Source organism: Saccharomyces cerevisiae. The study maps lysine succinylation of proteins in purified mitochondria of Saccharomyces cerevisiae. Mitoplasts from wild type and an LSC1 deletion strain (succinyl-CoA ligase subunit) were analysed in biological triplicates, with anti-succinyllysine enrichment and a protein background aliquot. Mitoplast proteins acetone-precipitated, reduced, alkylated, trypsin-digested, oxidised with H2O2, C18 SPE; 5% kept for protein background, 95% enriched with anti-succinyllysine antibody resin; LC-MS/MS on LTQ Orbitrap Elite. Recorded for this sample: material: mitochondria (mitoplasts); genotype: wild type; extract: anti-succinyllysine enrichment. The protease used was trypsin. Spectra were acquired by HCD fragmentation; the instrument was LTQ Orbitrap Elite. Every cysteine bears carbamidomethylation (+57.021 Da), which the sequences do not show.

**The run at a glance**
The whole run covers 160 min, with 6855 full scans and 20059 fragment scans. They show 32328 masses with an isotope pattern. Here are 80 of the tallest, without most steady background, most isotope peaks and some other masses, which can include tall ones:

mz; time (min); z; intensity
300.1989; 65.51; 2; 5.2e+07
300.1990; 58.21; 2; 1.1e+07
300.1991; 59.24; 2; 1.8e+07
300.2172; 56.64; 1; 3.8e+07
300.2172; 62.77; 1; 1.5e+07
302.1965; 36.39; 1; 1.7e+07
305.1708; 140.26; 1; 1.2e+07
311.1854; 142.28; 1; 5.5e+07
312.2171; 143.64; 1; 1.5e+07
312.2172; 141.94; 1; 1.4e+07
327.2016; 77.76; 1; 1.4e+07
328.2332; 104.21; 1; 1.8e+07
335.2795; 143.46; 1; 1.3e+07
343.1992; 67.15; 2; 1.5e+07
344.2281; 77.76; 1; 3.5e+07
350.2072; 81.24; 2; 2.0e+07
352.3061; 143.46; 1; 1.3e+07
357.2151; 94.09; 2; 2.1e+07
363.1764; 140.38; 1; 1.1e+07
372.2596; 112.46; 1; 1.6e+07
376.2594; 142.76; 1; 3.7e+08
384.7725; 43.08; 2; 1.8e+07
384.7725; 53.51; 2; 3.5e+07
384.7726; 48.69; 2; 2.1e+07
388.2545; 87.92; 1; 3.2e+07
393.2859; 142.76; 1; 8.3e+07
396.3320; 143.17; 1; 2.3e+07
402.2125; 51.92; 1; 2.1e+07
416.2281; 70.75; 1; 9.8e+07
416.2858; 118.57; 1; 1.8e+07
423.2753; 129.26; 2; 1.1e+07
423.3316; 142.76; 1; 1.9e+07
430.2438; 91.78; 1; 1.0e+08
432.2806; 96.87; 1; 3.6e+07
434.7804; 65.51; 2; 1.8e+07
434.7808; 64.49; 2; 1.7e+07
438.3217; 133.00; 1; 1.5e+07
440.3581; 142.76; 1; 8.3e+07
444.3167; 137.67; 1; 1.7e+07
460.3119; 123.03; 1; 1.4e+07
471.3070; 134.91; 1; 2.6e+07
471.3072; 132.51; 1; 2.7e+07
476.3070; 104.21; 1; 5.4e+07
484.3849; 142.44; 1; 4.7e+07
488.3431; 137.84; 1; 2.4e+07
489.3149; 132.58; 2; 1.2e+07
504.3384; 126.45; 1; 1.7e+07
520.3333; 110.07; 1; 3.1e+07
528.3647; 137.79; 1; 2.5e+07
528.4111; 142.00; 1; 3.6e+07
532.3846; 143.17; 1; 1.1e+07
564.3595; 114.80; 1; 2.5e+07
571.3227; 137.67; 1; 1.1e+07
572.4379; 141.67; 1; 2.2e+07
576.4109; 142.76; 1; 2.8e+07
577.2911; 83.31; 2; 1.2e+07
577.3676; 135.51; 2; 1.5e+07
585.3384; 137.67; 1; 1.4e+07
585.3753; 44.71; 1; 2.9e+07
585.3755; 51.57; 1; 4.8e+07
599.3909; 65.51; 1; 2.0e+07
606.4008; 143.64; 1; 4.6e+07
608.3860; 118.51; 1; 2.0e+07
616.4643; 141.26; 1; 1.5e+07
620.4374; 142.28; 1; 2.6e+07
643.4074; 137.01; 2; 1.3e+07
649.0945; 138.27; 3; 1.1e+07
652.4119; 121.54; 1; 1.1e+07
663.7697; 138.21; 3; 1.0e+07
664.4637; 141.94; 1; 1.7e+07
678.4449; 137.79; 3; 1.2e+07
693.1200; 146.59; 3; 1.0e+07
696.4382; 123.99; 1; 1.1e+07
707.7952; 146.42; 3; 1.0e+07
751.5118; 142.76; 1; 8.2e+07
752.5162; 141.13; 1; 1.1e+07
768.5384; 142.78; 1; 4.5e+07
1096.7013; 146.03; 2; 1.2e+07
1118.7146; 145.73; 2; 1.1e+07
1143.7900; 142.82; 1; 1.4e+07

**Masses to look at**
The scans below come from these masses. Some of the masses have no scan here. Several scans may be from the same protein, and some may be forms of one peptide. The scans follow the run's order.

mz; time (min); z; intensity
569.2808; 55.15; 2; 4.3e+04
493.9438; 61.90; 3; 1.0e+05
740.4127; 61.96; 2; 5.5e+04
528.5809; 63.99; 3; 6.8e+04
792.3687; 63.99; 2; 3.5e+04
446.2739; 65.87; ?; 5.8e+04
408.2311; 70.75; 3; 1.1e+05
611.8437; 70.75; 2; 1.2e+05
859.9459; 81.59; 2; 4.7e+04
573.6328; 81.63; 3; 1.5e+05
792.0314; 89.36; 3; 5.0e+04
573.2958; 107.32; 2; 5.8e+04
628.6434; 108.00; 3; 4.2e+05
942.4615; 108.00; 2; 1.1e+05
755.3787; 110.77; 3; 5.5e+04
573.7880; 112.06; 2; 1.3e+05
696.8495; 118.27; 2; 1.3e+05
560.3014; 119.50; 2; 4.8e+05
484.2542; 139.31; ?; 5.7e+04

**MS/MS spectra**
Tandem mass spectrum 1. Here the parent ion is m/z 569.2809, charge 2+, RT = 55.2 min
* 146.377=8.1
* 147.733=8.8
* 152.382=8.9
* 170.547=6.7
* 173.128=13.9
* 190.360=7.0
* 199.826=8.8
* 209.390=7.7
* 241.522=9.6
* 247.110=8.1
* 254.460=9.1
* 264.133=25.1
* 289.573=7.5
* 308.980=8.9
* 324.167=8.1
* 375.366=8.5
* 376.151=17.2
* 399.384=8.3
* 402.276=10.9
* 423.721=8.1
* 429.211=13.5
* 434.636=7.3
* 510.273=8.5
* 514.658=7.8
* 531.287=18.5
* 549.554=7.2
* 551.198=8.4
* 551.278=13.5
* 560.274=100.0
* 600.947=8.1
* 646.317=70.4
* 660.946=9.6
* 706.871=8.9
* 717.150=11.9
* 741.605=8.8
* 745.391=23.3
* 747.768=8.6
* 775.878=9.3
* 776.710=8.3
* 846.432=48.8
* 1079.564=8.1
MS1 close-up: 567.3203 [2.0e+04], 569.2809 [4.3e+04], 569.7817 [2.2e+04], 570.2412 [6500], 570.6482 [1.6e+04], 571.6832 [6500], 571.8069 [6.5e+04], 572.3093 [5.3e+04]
Top hit: QYTVDQK[Succinyl]R, 90%
Ion assignments: 264.133 a2 | 376.151 b3-NH3 | 423.721 y6^2 | 531.287 y3 | 560.274 parent-H2O^2 | 646.317 y4 | 745.391 y5 | 846.432 y6

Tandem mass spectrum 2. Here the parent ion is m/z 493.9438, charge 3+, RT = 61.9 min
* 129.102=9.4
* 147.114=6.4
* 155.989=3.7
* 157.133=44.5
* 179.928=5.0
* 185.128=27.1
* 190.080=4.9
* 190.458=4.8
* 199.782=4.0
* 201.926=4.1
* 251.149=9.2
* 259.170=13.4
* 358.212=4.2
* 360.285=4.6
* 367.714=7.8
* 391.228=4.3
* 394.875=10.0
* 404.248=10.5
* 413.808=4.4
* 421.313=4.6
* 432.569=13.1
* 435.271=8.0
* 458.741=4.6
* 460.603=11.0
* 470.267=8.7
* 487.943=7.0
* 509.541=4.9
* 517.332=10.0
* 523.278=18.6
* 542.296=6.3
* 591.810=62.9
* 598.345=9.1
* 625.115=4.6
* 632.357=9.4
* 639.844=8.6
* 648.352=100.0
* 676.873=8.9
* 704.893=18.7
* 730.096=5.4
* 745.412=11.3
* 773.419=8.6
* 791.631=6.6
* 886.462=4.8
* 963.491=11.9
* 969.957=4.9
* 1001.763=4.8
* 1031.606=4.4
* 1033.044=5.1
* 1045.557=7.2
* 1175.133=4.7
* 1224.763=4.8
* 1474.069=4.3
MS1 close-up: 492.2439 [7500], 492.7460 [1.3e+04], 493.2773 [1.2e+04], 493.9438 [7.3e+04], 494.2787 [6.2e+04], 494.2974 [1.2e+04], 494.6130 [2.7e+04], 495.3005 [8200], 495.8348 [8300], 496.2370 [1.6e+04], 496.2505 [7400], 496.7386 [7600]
Top hit: ALLHAK[Succinyl]NDLKEK, 99%
Ion assignments: 129.102 y1-H2O | 147.114 y1 | 157.133 a2 | 185.128 b2 | 251.149 int LH | 259.170 y4^2 | 367.714 b6^2 | 394.875 y9^3 | 404.248 y3 | 432.569 y10^3 | 435.271 b4 | 470.267 y11^3 | 487.943 parent-H2O^3 | 517.332 y4 | 523.278 y8^2 | 591.810 y9^2 | 632.357 y5 | 639.844 y10-NH3^2 | 648.352 y10^2 | 704.893 y11^2 | 963.491 b8 | 1045.557 y8

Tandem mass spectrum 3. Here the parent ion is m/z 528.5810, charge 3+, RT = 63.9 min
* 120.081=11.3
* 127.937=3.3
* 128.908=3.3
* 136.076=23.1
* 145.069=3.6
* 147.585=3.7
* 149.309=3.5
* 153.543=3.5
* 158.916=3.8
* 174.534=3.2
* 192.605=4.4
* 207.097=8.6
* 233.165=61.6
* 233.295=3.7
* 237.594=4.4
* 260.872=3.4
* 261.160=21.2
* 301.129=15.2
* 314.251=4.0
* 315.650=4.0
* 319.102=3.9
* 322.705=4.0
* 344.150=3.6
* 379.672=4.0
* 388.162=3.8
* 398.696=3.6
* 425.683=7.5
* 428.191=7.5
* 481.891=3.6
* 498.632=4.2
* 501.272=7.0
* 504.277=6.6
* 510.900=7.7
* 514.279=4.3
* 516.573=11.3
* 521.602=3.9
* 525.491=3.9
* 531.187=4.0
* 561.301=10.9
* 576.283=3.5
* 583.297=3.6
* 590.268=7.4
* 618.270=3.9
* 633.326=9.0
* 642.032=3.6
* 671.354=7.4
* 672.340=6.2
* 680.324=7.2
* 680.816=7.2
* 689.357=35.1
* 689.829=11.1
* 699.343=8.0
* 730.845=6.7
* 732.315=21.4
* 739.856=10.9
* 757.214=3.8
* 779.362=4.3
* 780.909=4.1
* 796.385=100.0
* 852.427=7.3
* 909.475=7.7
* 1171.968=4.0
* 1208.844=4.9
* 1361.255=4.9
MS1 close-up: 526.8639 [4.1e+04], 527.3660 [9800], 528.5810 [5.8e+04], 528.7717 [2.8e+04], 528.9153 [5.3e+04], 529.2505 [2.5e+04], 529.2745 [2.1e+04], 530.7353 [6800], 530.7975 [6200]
Top hit: YHLGM[Oxidation]NYQRPTTS, 99%
Ion assignments: 136.076 immonium Y | 207.097 y2 | 301.129 b2 | 561.301 y5 | 590.268 b9^2 | 618.270 b5 | 671.354 y6-H2O | 672.340 y6-NH3 | 680.324 b11-H2O^2 | 680.816 b11-NH3^2 | 689.357 y6 | 730.845 b12-H2O^2 | 732.315 b6 | 739.856 b12^2 | 852.427 y7

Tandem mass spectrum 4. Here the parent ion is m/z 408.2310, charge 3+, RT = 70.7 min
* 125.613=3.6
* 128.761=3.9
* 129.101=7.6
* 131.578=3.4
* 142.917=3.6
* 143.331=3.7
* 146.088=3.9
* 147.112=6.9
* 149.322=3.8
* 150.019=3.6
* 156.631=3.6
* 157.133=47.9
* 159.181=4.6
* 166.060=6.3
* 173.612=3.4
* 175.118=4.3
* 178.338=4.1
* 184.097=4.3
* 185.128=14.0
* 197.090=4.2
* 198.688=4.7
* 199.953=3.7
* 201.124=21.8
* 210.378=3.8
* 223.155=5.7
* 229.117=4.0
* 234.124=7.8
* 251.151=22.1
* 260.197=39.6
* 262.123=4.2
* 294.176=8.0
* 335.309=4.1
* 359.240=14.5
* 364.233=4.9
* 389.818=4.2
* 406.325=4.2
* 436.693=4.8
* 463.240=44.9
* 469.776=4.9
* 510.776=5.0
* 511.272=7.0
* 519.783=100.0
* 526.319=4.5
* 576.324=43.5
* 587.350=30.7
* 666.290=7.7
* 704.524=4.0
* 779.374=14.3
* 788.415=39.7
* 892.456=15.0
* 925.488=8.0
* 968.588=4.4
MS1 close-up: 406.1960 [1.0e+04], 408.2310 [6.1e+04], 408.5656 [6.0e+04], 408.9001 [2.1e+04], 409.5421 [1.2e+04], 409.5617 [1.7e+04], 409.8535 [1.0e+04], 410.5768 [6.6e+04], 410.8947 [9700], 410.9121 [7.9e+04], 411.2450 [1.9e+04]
Against scan 2, the neutral mass is about 257.14 Da lighter. Recurring here: that scan's b2 and y1. Moved by the same mass, divided by the ion's charge: that scan's y4 to 260.197 (y2 here), y8 to 788.415 (y6 here), y9^2 to 463.240 (y7^2 here), y10^2 to 519.783 (y8^2 here), y11^2 to 576.324 (y9^2 here).
Top hit: ALLHAK[Succinyl]NDLK, 98%
Ion assignments: 129.101 y1-H2O | 147.112 y1 | 157.133 a2 | 185.128 b2 | 201.124 int DL-CO | 223.155 int LH-CO | 229.117 int DL | 251.151 int LH | 260.197 y2 | 364.233 int LLH | 463.240 y7^2 | 510.776 y8-H2O^2 | 511.272 y8-NH3^2 | 519.783 y8^2 | 576.324 y9^2 | 788.415 y6

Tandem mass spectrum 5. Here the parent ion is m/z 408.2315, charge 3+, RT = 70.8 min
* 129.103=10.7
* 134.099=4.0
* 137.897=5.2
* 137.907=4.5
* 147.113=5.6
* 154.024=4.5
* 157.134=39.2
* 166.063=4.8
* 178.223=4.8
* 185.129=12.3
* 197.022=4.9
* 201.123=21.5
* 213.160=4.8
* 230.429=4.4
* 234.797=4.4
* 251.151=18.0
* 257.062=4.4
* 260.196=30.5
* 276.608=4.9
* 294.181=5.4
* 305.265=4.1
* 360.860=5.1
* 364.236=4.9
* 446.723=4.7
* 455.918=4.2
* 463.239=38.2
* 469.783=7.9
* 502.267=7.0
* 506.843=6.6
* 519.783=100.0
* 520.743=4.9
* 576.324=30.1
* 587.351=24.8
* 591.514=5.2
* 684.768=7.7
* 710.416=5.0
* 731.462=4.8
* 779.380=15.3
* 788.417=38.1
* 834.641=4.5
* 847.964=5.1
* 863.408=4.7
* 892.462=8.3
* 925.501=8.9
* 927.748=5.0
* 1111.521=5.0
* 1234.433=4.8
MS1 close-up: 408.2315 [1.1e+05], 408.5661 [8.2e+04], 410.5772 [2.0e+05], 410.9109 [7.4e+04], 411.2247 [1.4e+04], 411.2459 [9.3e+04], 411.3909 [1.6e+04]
Same precursor as scan 4 and at about the same time. The peaks in common include that scan's b2, y1, y2, y6, y7^2, y8^2 and y9^2.
Top hit: ALLHAK[Succinyl]NDLK, 99%
Ion assignments: 129.103 y1-H2O | 147.113 y1 | 157.134 a2 | 185.129 b2 | 251.151 int LH | 260.196 y2 | 364.236 int LLH | 463.239 y7^2 | 519.783 y8^2 | 576.324 y9^2 | 788.417 y6

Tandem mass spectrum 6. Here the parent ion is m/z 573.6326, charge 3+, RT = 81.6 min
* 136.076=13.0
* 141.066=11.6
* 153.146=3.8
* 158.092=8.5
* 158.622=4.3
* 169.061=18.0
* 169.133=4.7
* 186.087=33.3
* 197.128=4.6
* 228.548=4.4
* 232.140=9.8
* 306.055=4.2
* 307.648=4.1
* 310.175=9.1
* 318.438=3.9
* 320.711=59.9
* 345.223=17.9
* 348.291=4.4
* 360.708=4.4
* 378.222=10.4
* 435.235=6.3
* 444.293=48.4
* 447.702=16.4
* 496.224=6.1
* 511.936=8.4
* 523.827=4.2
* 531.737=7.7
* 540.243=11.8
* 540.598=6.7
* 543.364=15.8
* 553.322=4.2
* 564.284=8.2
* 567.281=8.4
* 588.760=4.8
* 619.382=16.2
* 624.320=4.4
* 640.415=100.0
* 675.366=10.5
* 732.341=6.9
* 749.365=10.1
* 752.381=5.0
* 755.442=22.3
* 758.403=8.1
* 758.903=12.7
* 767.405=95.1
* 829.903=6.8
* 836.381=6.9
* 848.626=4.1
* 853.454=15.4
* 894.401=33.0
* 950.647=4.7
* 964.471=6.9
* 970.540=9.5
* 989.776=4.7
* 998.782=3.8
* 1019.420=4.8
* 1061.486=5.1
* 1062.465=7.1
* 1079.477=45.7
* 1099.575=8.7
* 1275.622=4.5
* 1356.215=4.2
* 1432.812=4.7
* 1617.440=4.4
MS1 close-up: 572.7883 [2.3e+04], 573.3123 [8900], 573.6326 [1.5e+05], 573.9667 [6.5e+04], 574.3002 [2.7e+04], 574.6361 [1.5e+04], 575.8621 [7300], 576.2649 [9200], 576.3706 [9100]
Top hit: ANPSHLESQDPVVLGR, 99%
Ion assignments: 158.092 a2 | 169.061 b2-NH3 | 169.133 int PV-CO | 186.087 b2 | 197.128 int PV | 232.140 y2 | 320.711 y6^2 | 345.223 y3 | 378.222 y7^2 | 435.235 int PSHL | 444.293 y4 | 511.936 y14^3 | 531.737 b10-NH3^2 | 540.243 b10^2 | 543.364 y5 | 588.760 b11^2 | 640.415 y6 | 675.366 y12^2 | 732.341 b7-NH3 | 749.365 b7 | 755.442 y7 | 758.403 y14-H2O^2 | 758.903 y14-NH3^2 | 767.405 y14^2 | 836.381 b8 | 970.540 y9 | 1061.486 b10-H2O | 1062.465 b10-NH3 | 1079.477 b10 | 1099.575 y10

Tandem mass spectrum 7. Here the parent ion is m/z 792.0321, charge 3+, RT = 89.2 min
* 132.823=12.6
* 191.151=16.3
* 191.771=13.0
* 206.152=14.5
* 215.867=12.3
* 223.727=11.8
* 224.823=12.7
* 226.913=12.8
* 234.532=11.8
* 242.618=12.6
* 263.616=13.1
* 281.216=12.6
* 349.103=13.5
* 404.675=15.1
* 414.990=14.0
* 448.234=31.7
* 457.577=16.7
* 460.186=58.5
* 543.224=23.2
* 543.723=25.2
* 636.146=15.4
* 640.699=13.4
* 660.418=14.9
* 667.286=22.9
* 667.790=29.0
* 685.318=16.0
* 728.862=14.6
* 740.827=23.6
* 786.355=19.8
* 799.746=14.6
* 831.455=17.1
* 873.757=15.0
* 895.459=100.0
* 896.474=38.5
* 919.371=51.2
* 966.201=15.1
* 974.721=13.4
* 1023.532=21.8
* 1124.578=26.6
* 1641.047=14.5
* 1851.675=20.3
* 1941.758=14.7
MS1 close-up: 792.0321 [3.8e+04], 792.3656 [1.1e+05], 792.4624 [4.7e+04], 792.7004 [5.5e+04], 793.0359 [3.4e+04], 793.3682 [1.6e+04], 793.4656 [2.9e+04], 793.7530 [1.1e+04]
Top hit: HGHNETDQPSFTQPLM[Oxidation]YKK[Succinyl], 50%; alternatively HGHNETDQPSFTQPLM[Oxidation]YK[Succinyl]K, 40%
Ion assignments for the first candidate: 448.234 y6^2 | 460.186 b8^2 | 543.224 b10-H2O^2 | 543.723 b10-NH3^2 | 667.286 b12-H2O^2 | 667.790 b12-H2O^2+i | 685.318 y4 | 786.355 parent-NH3^3 | 895.459 y6 | 919.371 b8 | 1023.532 y7 | 1124.578 y8

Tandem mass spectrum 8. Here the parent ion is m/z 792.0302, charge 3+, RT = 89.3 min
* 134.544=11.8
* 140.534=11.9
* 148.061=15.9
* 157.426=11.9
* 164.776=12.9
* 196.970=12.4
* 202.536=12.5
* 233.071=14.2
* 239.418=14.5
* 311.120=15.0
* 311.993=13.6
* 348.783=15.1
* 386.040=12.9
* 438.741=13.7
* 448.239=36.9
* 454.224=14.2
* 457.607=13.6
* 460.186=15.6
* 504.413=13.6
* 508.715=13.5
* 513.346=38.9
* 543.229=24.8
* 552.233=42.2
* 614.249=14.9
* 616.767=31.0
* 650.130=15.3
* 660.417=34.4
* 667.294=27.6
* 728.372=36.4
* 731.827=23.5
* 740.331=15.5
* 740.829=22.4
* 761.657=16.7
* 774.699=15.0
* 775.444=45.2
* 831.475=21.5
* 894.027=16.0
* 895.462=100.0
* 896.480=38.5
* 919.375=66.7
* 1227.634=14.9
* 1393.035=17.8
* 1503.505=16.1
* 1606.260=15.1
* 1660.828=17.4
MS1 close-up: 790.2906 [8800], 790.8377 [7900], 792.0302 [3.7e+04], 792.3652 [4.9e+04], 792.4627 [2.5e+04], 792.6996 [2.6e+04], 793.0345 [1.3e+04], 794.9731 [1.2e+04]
Top hit: HGHNETDQPSFTQPLM[Oxidation]YKK[Succinyl], 55%; alternatively HGHNETDQPSFTQPLM[Oxidation]YK[Succinyl]K, 5%
Ion assignments for the first candidate: 448.239 y6^2 | 460.186 b8^2 | 508.715 b9^2 | 543.229 b10-H2O^2 | 552.233 b10^2 | 616.767 b11-H2O^2 | 667.294 b12-H2O^2 | 728.372 y11^2 | 740.331 b13^2 | 740.829 b13^2+i | 895.462 y6 | 919.375 b8

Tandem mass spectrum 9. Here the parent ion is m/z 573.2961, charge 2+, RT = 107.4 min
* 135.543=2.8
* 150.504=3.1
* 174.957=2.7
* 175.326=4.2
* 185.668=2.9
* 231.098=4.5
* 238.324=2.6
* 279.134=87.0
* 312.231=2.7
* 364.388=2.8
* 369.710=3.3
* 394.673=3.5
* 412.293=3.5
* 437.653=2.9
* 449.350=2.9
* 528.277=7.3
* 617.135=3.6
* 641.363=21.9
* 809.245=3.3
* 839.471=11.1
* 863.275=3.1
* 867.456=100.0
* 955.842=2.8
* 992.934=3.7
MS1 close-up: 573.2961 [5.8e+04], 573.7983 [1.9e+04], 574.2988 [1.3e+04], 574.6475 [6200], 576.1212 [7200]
Top hit: ERIEIPEPY, 95%
Ion assignments: 279.134 y2 | 369.710 b6^2 | 528.277 b4 | 641.363 b5 | 867.456 b7

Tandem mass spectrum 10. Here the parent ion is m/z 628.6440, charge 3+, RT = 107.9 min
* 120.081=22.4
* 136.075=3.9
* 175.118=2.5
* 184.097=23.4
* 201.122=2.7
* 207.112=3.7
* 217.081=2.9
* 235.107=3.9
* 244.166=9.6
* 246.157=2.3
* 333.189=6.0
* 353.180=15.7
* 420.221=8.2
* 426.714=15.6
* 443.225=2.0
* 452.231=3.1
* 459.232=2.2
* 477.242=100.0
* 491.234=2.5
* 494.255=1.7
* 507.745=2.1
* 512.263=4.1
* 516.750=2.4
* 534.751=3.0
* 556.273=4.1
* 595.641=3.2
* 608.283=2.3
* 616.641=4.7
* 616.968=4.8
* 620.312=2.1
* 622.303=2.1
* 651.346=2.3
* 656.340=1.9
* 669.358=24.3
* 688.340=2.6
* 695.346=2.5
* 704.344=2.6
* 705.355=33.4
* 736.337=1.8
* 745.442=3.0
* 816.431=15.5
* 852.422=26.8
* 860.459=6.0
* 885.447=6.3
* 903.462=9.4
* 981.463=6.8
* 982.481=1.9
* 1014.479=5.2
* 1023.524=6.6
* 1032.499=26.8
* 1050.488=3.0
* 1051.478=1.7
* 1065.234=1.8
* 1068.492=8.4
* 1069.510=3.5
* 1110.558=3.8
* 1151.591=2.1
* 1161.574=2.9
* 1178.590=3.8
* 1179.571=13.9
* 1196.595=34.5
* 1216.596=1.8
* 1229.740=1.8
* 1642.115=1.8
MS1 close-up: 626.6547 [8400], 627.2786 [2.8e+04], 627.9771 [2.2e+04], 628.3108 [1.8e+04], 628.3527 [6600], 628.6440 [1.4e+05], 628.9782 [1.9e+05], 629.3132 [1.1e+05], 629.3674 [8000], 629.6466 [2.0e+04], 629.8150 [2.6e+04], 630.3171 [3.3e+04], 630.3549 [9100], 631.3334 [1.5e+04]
Top hit: KPNESIFSEFK[Succinyl]GSSAR, 99%
Ion assignments: 120.081 immonium F | 175.118 y1 | 201.122 int SI | 207.112 int FS-CO | 217.081 int ES | 235.107 int FS | 246.157 y2 | 333.189 y3 | 353.180 y6^2 | 420.221 y4 | 426.714 y7^2 | 443.225 b8-H2O^2 | 452.231 b8^2 | 459.232 y5-H2O | 477.242 y5 | 491.234 y8^2 | 507.745 b9-H2O^2 | 516.750 b9^2 | 534.751 y9^2 | 556.273 b5 | 608.283 y10^2 | 651.346 b6-H2O | 669.358 b6 | 695.346 b11-H2O^2 | 704.344 b11^2 | 705.355 y6 | 816.431 b7 | 852.422 y7 | 885.447 b8-H2O | 903.462 b8 | 981.463 y8 | 1032.499 b9 | 1050.488 y9-H2O | 1051.478 y9-NH3 | 1068.492 y9 | 1179.571 b10

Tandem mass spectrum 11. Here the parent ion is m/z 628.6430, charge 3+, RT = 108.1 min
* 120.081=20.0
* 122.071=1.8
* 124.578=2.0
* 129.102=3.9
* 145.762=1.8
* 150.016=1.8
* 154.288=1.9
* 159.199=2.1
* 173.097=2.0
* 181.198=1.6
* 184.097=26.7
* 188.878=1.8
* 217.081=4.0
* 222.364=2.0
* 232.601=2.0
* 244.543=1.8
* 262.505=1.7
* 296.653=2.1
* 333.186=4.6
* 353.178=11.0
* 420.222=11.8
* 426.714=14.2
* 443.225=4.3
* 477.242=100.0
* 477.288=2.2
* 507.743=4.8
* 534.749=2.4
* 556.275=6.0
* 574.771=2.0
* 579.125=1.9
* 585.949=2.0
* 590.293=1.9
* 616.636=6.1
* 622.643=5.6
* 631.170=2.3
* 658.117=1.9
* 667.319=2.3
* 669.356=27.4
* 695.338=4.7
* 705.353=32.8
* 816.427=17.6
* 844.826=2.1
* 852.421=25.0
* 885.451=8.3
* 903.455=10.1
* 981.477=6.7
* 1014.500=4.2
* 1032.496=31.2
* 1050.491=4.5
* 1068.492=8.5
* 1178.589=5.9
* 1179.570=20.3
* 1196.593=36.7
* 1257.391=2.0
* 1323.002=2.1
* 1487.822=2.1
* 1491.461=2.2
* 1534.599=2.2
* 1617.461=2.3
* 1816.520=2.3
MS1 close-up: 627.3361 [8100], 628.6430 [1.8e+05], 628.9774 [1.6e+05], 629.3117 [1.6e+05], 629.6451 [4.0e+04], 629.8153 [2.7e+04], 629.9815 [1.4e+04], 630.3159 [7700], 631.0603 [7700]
The same precursor as scan 10 and at about the same time. Shared peaks include that scan's y5, y6, y6^2, y7, y7^2, y8, y9 and y9^2.
Top hit: KPNESIFSEFK[Succinyl]GSSAR, 99%
Ion assignments: 120.081 immonium F | 217.081 int ES | 333.186 y3 | 353.178 y6^2 | 420.222 y4 | 426.714 y7^2 | 443.225 b8-H2O^2 | 477.242 y5 | 507.743 b9-H2O^2 | 534.749 y9^2 | 556.275 b5 | 590.293 b10^2 | 622.643 parent-H2O^3 | 669.356 b6 | 695.338 b11-H2O^2 | 705.353 y6 | 816.427 b7 | 852.421 y7 | 885.451 b8-H2O | 903.455 b8 | 981.477 y8 | 1014.500 b9-H2O | 1032.496 b9 | 1050.491 y9-H2O | 1068.492 y9 | 1179.570 b10

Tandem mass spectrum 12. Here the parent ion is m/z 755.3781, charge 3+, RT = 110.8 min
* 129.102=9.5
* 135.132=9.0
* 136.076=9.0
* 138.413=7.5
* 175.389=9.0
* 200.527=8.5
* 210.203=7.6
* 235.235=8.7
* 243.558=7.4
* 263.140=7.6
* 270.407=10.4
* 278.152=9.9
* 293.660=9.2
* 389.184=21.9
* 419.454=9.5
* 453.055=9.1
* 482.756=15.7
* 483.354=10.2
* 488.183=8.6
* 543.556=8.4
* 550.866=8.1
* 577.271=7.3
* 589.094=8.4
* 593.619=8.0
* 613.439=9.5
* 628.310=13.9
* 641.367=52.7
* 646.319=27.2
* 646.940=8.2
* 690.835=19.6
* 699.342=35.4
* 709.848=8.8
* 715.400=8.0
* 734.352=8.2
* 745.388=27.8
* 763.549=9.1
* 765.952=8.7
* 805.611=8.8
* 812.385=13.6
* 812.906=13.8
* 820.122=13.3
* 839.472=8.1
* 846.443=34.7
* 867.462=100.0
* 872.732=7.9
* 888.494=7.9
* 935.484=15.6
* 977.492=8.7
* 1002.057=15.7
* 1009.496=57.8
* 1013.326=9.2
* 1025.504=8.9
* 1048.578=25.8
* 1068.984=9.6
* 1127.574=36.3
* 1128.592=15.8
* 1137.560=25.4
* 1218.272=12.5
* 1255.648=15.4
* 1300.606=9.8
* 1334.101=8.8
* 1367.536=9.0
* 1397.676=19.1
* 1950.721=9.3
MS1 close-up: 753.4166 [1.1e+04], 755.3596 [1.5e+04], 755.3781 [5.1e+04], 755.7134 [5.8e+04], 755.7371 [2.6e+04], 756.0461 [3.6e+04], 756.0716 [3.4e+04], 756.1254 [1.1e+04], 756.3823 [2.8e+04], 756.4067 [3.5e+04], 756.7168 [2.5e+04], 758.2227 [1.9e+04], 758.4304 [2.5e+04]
Relative to scan 1, this peptide measures about 1126.57 Da heavier. The peaks in common include scan 1's y4, y5 and y6.
Top hit: ERIEIPEPYQYTVDQK[Succinyl]R, 99%
Ion assignments: 136.076 immonium Y | 389.184 int PYQ | 482.756 b8^2 | 628.310 b10^2 | 641.367 b5 | 646.319 y4 | 690.835 y10-NH3^2 | 699.342 y10^2 | 709.848 b11^2 | 745.388 y5 | 812.385 y12^2 | 839.472 a7 | 846.443 y6 | 867.462 b7 | 1009.496 y7 | 1127.574 b9 | 1137.560 y8 | 1255.648 b10 | 1300.606 y9 | 1397.676 y10

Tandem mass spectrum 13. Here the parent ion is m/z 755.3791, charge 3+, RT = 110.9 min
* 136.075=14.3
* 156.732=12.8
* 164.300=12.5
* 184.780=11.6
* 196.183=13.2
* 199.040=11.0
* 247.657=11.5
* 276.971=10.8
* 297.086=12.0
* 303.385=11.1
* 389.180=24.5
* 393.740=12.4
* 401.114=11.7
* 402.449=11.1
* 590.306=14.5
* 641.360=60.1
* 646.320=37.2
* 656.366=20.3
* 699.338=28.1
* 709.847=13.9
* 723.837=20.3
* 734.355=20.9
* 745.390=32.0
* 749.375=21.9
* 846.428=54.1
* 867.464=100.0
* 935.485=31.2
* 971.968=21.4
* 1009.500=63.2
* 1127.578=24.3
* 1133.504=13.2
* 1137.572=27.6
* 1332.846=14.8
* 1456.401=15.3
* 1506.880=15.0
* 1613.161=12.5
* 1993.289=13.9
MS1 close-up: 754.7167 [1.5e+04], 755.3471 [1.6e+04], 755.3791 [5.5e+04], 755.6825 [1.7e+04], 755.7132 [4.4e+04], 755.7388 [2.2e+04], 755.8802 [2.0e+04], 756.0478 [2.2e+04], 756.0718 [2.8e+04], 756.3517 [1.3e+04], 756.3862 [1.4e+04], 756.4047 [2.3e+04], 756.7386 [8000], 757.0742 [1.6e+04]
Same precursor as scan 12 and at about the same time. The peaks in common include that scan's b9, b11^2, y4, y5, y6, y7, y8 and y10^2.
Top hit: ERIEIPEPYQYTVDQK[Succinyl]R, 90%
Ion assignments: 136.075 immonium Y | 641.360 b5 | 646.320 y4 | 699.338 y10^2 | 709.847 b11^2 | 745.390 y5 | 749.375 parent-H2O^3 | 846.428 y6 | 867.464 b7 | 1009.500 y7 | 1127.578 b9 | 1137.572 y8

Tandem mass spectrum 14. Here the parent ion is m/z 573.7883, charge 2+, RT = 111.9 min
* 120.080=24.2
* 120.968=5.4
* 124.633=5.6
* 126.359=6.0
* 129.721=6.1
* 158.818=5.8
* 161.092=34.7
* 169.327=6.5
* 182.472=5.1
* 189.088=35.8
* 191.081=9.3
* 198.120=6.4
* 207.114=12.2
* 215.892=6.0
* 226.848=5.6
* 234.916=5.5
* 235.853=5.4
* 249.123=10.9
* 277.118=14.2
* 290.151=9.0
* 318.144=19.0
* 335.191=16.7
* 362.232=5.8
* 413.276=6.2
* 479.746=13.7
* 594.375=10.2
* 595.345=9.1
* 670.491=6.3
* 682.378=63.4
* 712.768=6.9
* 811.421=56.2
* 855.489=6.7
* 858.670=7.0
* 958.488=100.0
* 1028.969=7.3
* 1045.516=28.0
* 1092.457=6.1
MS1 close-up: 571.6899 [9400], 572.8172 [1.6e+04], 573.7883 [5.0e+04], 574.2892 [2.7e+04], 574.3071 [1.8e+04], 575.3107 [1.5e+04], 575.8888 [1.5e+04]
Top hit: TSFESFLSTK, 99%
Ion assignments: 120.080 immonium F | 161.092 a2 | 189.088 b2 | 249.123 int FE-CO | 277.118 int FE | 318.144 b3-H2O | 335.191 y3 | 479.746 y8^2 | 595.345 y5 | 682.378 y6 | 811.421 y7 | 958.488 y8 | 1045.516 y9

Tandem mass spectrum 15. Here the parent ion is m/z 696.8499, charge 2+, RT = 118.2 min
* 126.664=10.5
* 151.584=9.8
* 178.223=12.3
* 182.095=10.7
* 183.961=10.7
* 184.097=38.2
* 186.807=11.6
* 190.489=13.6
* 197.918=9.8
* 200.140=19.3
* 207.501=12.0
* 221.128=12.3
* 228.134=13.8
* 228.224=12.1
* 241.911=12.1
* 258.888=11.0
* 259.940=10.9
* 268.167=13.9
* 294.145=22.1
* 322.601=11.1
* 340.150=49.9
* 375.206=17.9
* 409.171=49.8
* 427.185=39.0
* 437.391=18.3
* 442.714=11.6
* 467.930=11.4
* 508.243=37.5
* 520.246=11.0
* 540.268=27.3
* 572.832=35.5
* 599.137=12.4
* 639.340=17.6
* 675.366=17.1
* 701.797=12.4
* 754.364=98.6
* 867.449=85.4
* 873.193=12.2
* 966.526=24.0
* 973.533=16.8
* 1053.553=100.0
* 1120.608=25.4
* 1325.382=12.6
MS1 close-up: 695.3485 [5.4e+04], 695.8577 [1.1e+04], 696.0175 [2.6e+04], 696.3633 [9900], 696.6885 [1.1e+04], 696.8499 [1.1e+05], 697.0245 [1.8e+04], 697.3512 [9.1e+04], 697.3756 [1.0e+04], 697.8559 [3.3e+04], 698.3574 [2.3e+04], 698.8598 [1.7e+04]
Top hit: [Gln->pyro-Glu]-QK[Succinyl]SVIDVYTEK, 99%
Ion assignments: 340.150 b2 | 409.171 b3-H2O | 427.185 b3 | 508.243 b4-H2O | 540.268 y4 | 639.340 b5 | 754.364 b6 | 867.449 y7 | 966.526 y8 | 1053.553 y9

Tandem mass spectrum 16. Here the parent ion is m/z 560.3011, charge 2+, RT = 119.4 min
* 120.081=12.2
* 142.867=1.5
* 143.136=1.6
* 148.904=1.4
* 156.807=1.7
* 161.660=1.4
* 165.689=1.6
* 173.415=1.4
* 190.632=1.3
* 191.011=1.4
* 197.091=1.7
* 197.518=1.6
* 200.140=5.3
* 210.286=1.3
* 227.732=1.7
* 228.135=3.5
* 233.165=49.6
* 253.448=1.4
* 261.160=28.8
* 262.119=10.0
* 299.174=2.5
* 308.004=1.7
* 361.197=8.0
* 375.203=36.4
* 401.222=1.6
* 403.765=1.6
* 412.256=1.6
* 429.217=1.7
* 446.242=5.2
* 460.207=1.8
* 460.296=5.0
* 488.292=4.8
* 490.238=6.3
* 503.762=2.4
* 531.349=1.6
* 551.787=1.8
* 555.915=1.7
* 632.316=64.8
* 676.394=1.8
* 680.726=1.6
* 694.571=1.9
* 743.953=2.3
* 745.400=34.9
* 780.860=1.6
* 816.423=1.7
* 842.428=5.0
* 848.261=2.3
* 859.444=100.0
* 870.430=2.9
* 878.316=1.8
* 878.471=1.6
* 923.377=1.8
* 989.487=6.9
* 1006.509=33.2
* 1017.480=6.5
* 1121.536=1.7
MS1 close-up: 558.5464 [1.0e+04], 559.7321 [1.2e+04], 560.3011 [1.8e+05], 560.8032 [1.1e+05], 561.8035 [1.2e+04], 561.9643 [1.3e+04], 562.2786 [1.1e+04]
Top hit: IFNLAAEWR, 99%
Ion assignments: 120.081 immonium F | 200.140 int NL-CO | 228.135 int NL | 233.165 a2 | 261.160 b2 | 262.119 int FN | 299.174 int NLA | 361.197 y2 | 375.203 b3 | 446.242 int FNLA | 488.292 b4 | 490.238 y3 | 503.762 y8^2 | 551.787 parent-NH3^2 | 632.316 y5 | 745.400 y6 | 859.444 y7 | 989.487 y8-NH3 | 1006.509 y8

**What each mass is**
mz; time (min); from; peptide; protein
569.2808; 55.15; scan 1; QYTVDQK[Succinyl]R; KGD1
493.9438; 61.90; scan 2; ALLHAK[Succinyl]NDLKEK; KGD1
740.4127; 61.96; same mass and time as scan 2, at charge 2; ALLHAK[Succinyl]NDLKEK; KGD1
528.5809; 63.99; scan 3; YHLGM[Oxidation]NYQRPTTS; KGD1
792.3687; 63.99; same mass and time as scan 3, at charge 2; YHLGM[Oxidation]NYQRPTTS; KGD1
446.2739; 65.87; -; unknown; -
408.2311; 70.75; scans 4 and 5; ALLHAK[Succinyl]NDLK; KGD1
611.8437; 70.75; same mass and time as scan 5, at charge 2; ALLHAK[Succinyl]NDLK; KGD1
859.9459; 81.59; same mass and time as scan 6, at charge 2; ANPSHLESQDPVVLGR; KGD1
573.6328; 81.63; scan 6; ANPSHLESQDPVVLGR; KGD1
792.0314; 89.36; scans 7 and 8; HGHNETDQPSFTQPLM[Oxidation]YKK[Succinyl] (uncertain); KGD1, if the peptide is right
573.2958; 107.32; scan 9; ERIEIPEPY; KGD1
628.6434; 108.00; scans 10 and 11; KPNESIFSEFK[Succinyl]GSSAR; KGD1
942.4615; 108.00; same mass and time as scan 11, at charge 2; KPNESIFSEFK[Succinyl]GSSAR; KGD1
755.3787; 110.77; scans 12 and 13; ERIEIPEPYQYTVDQK[Succinyl]R; KGD1
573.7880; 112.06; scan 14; TSFESFLSTK; KGD1
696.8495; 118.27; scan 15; [Gln->pyro-Glu]-QK[Succinyl]SVIDVYTEK; KGD1
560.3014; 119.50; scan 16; IFNLAAEWR; KGD1
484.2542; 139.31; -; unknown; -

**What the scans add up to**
- Scans 1, 2, 3, 4, 5, 6, 7, 9, 10, 11, 12, 13, 14, 15 and 16: 12 peptides of 2-oxoglutarate dehydrogenase, mitochondrial (KGD1, P20967). These scans cover residues 230-246, 256-265, 318-333, 344-356, 366-381, 384-395, 481-489, 506-524 and 528-538 of its 1014 residues. Scan 8 may belong here too.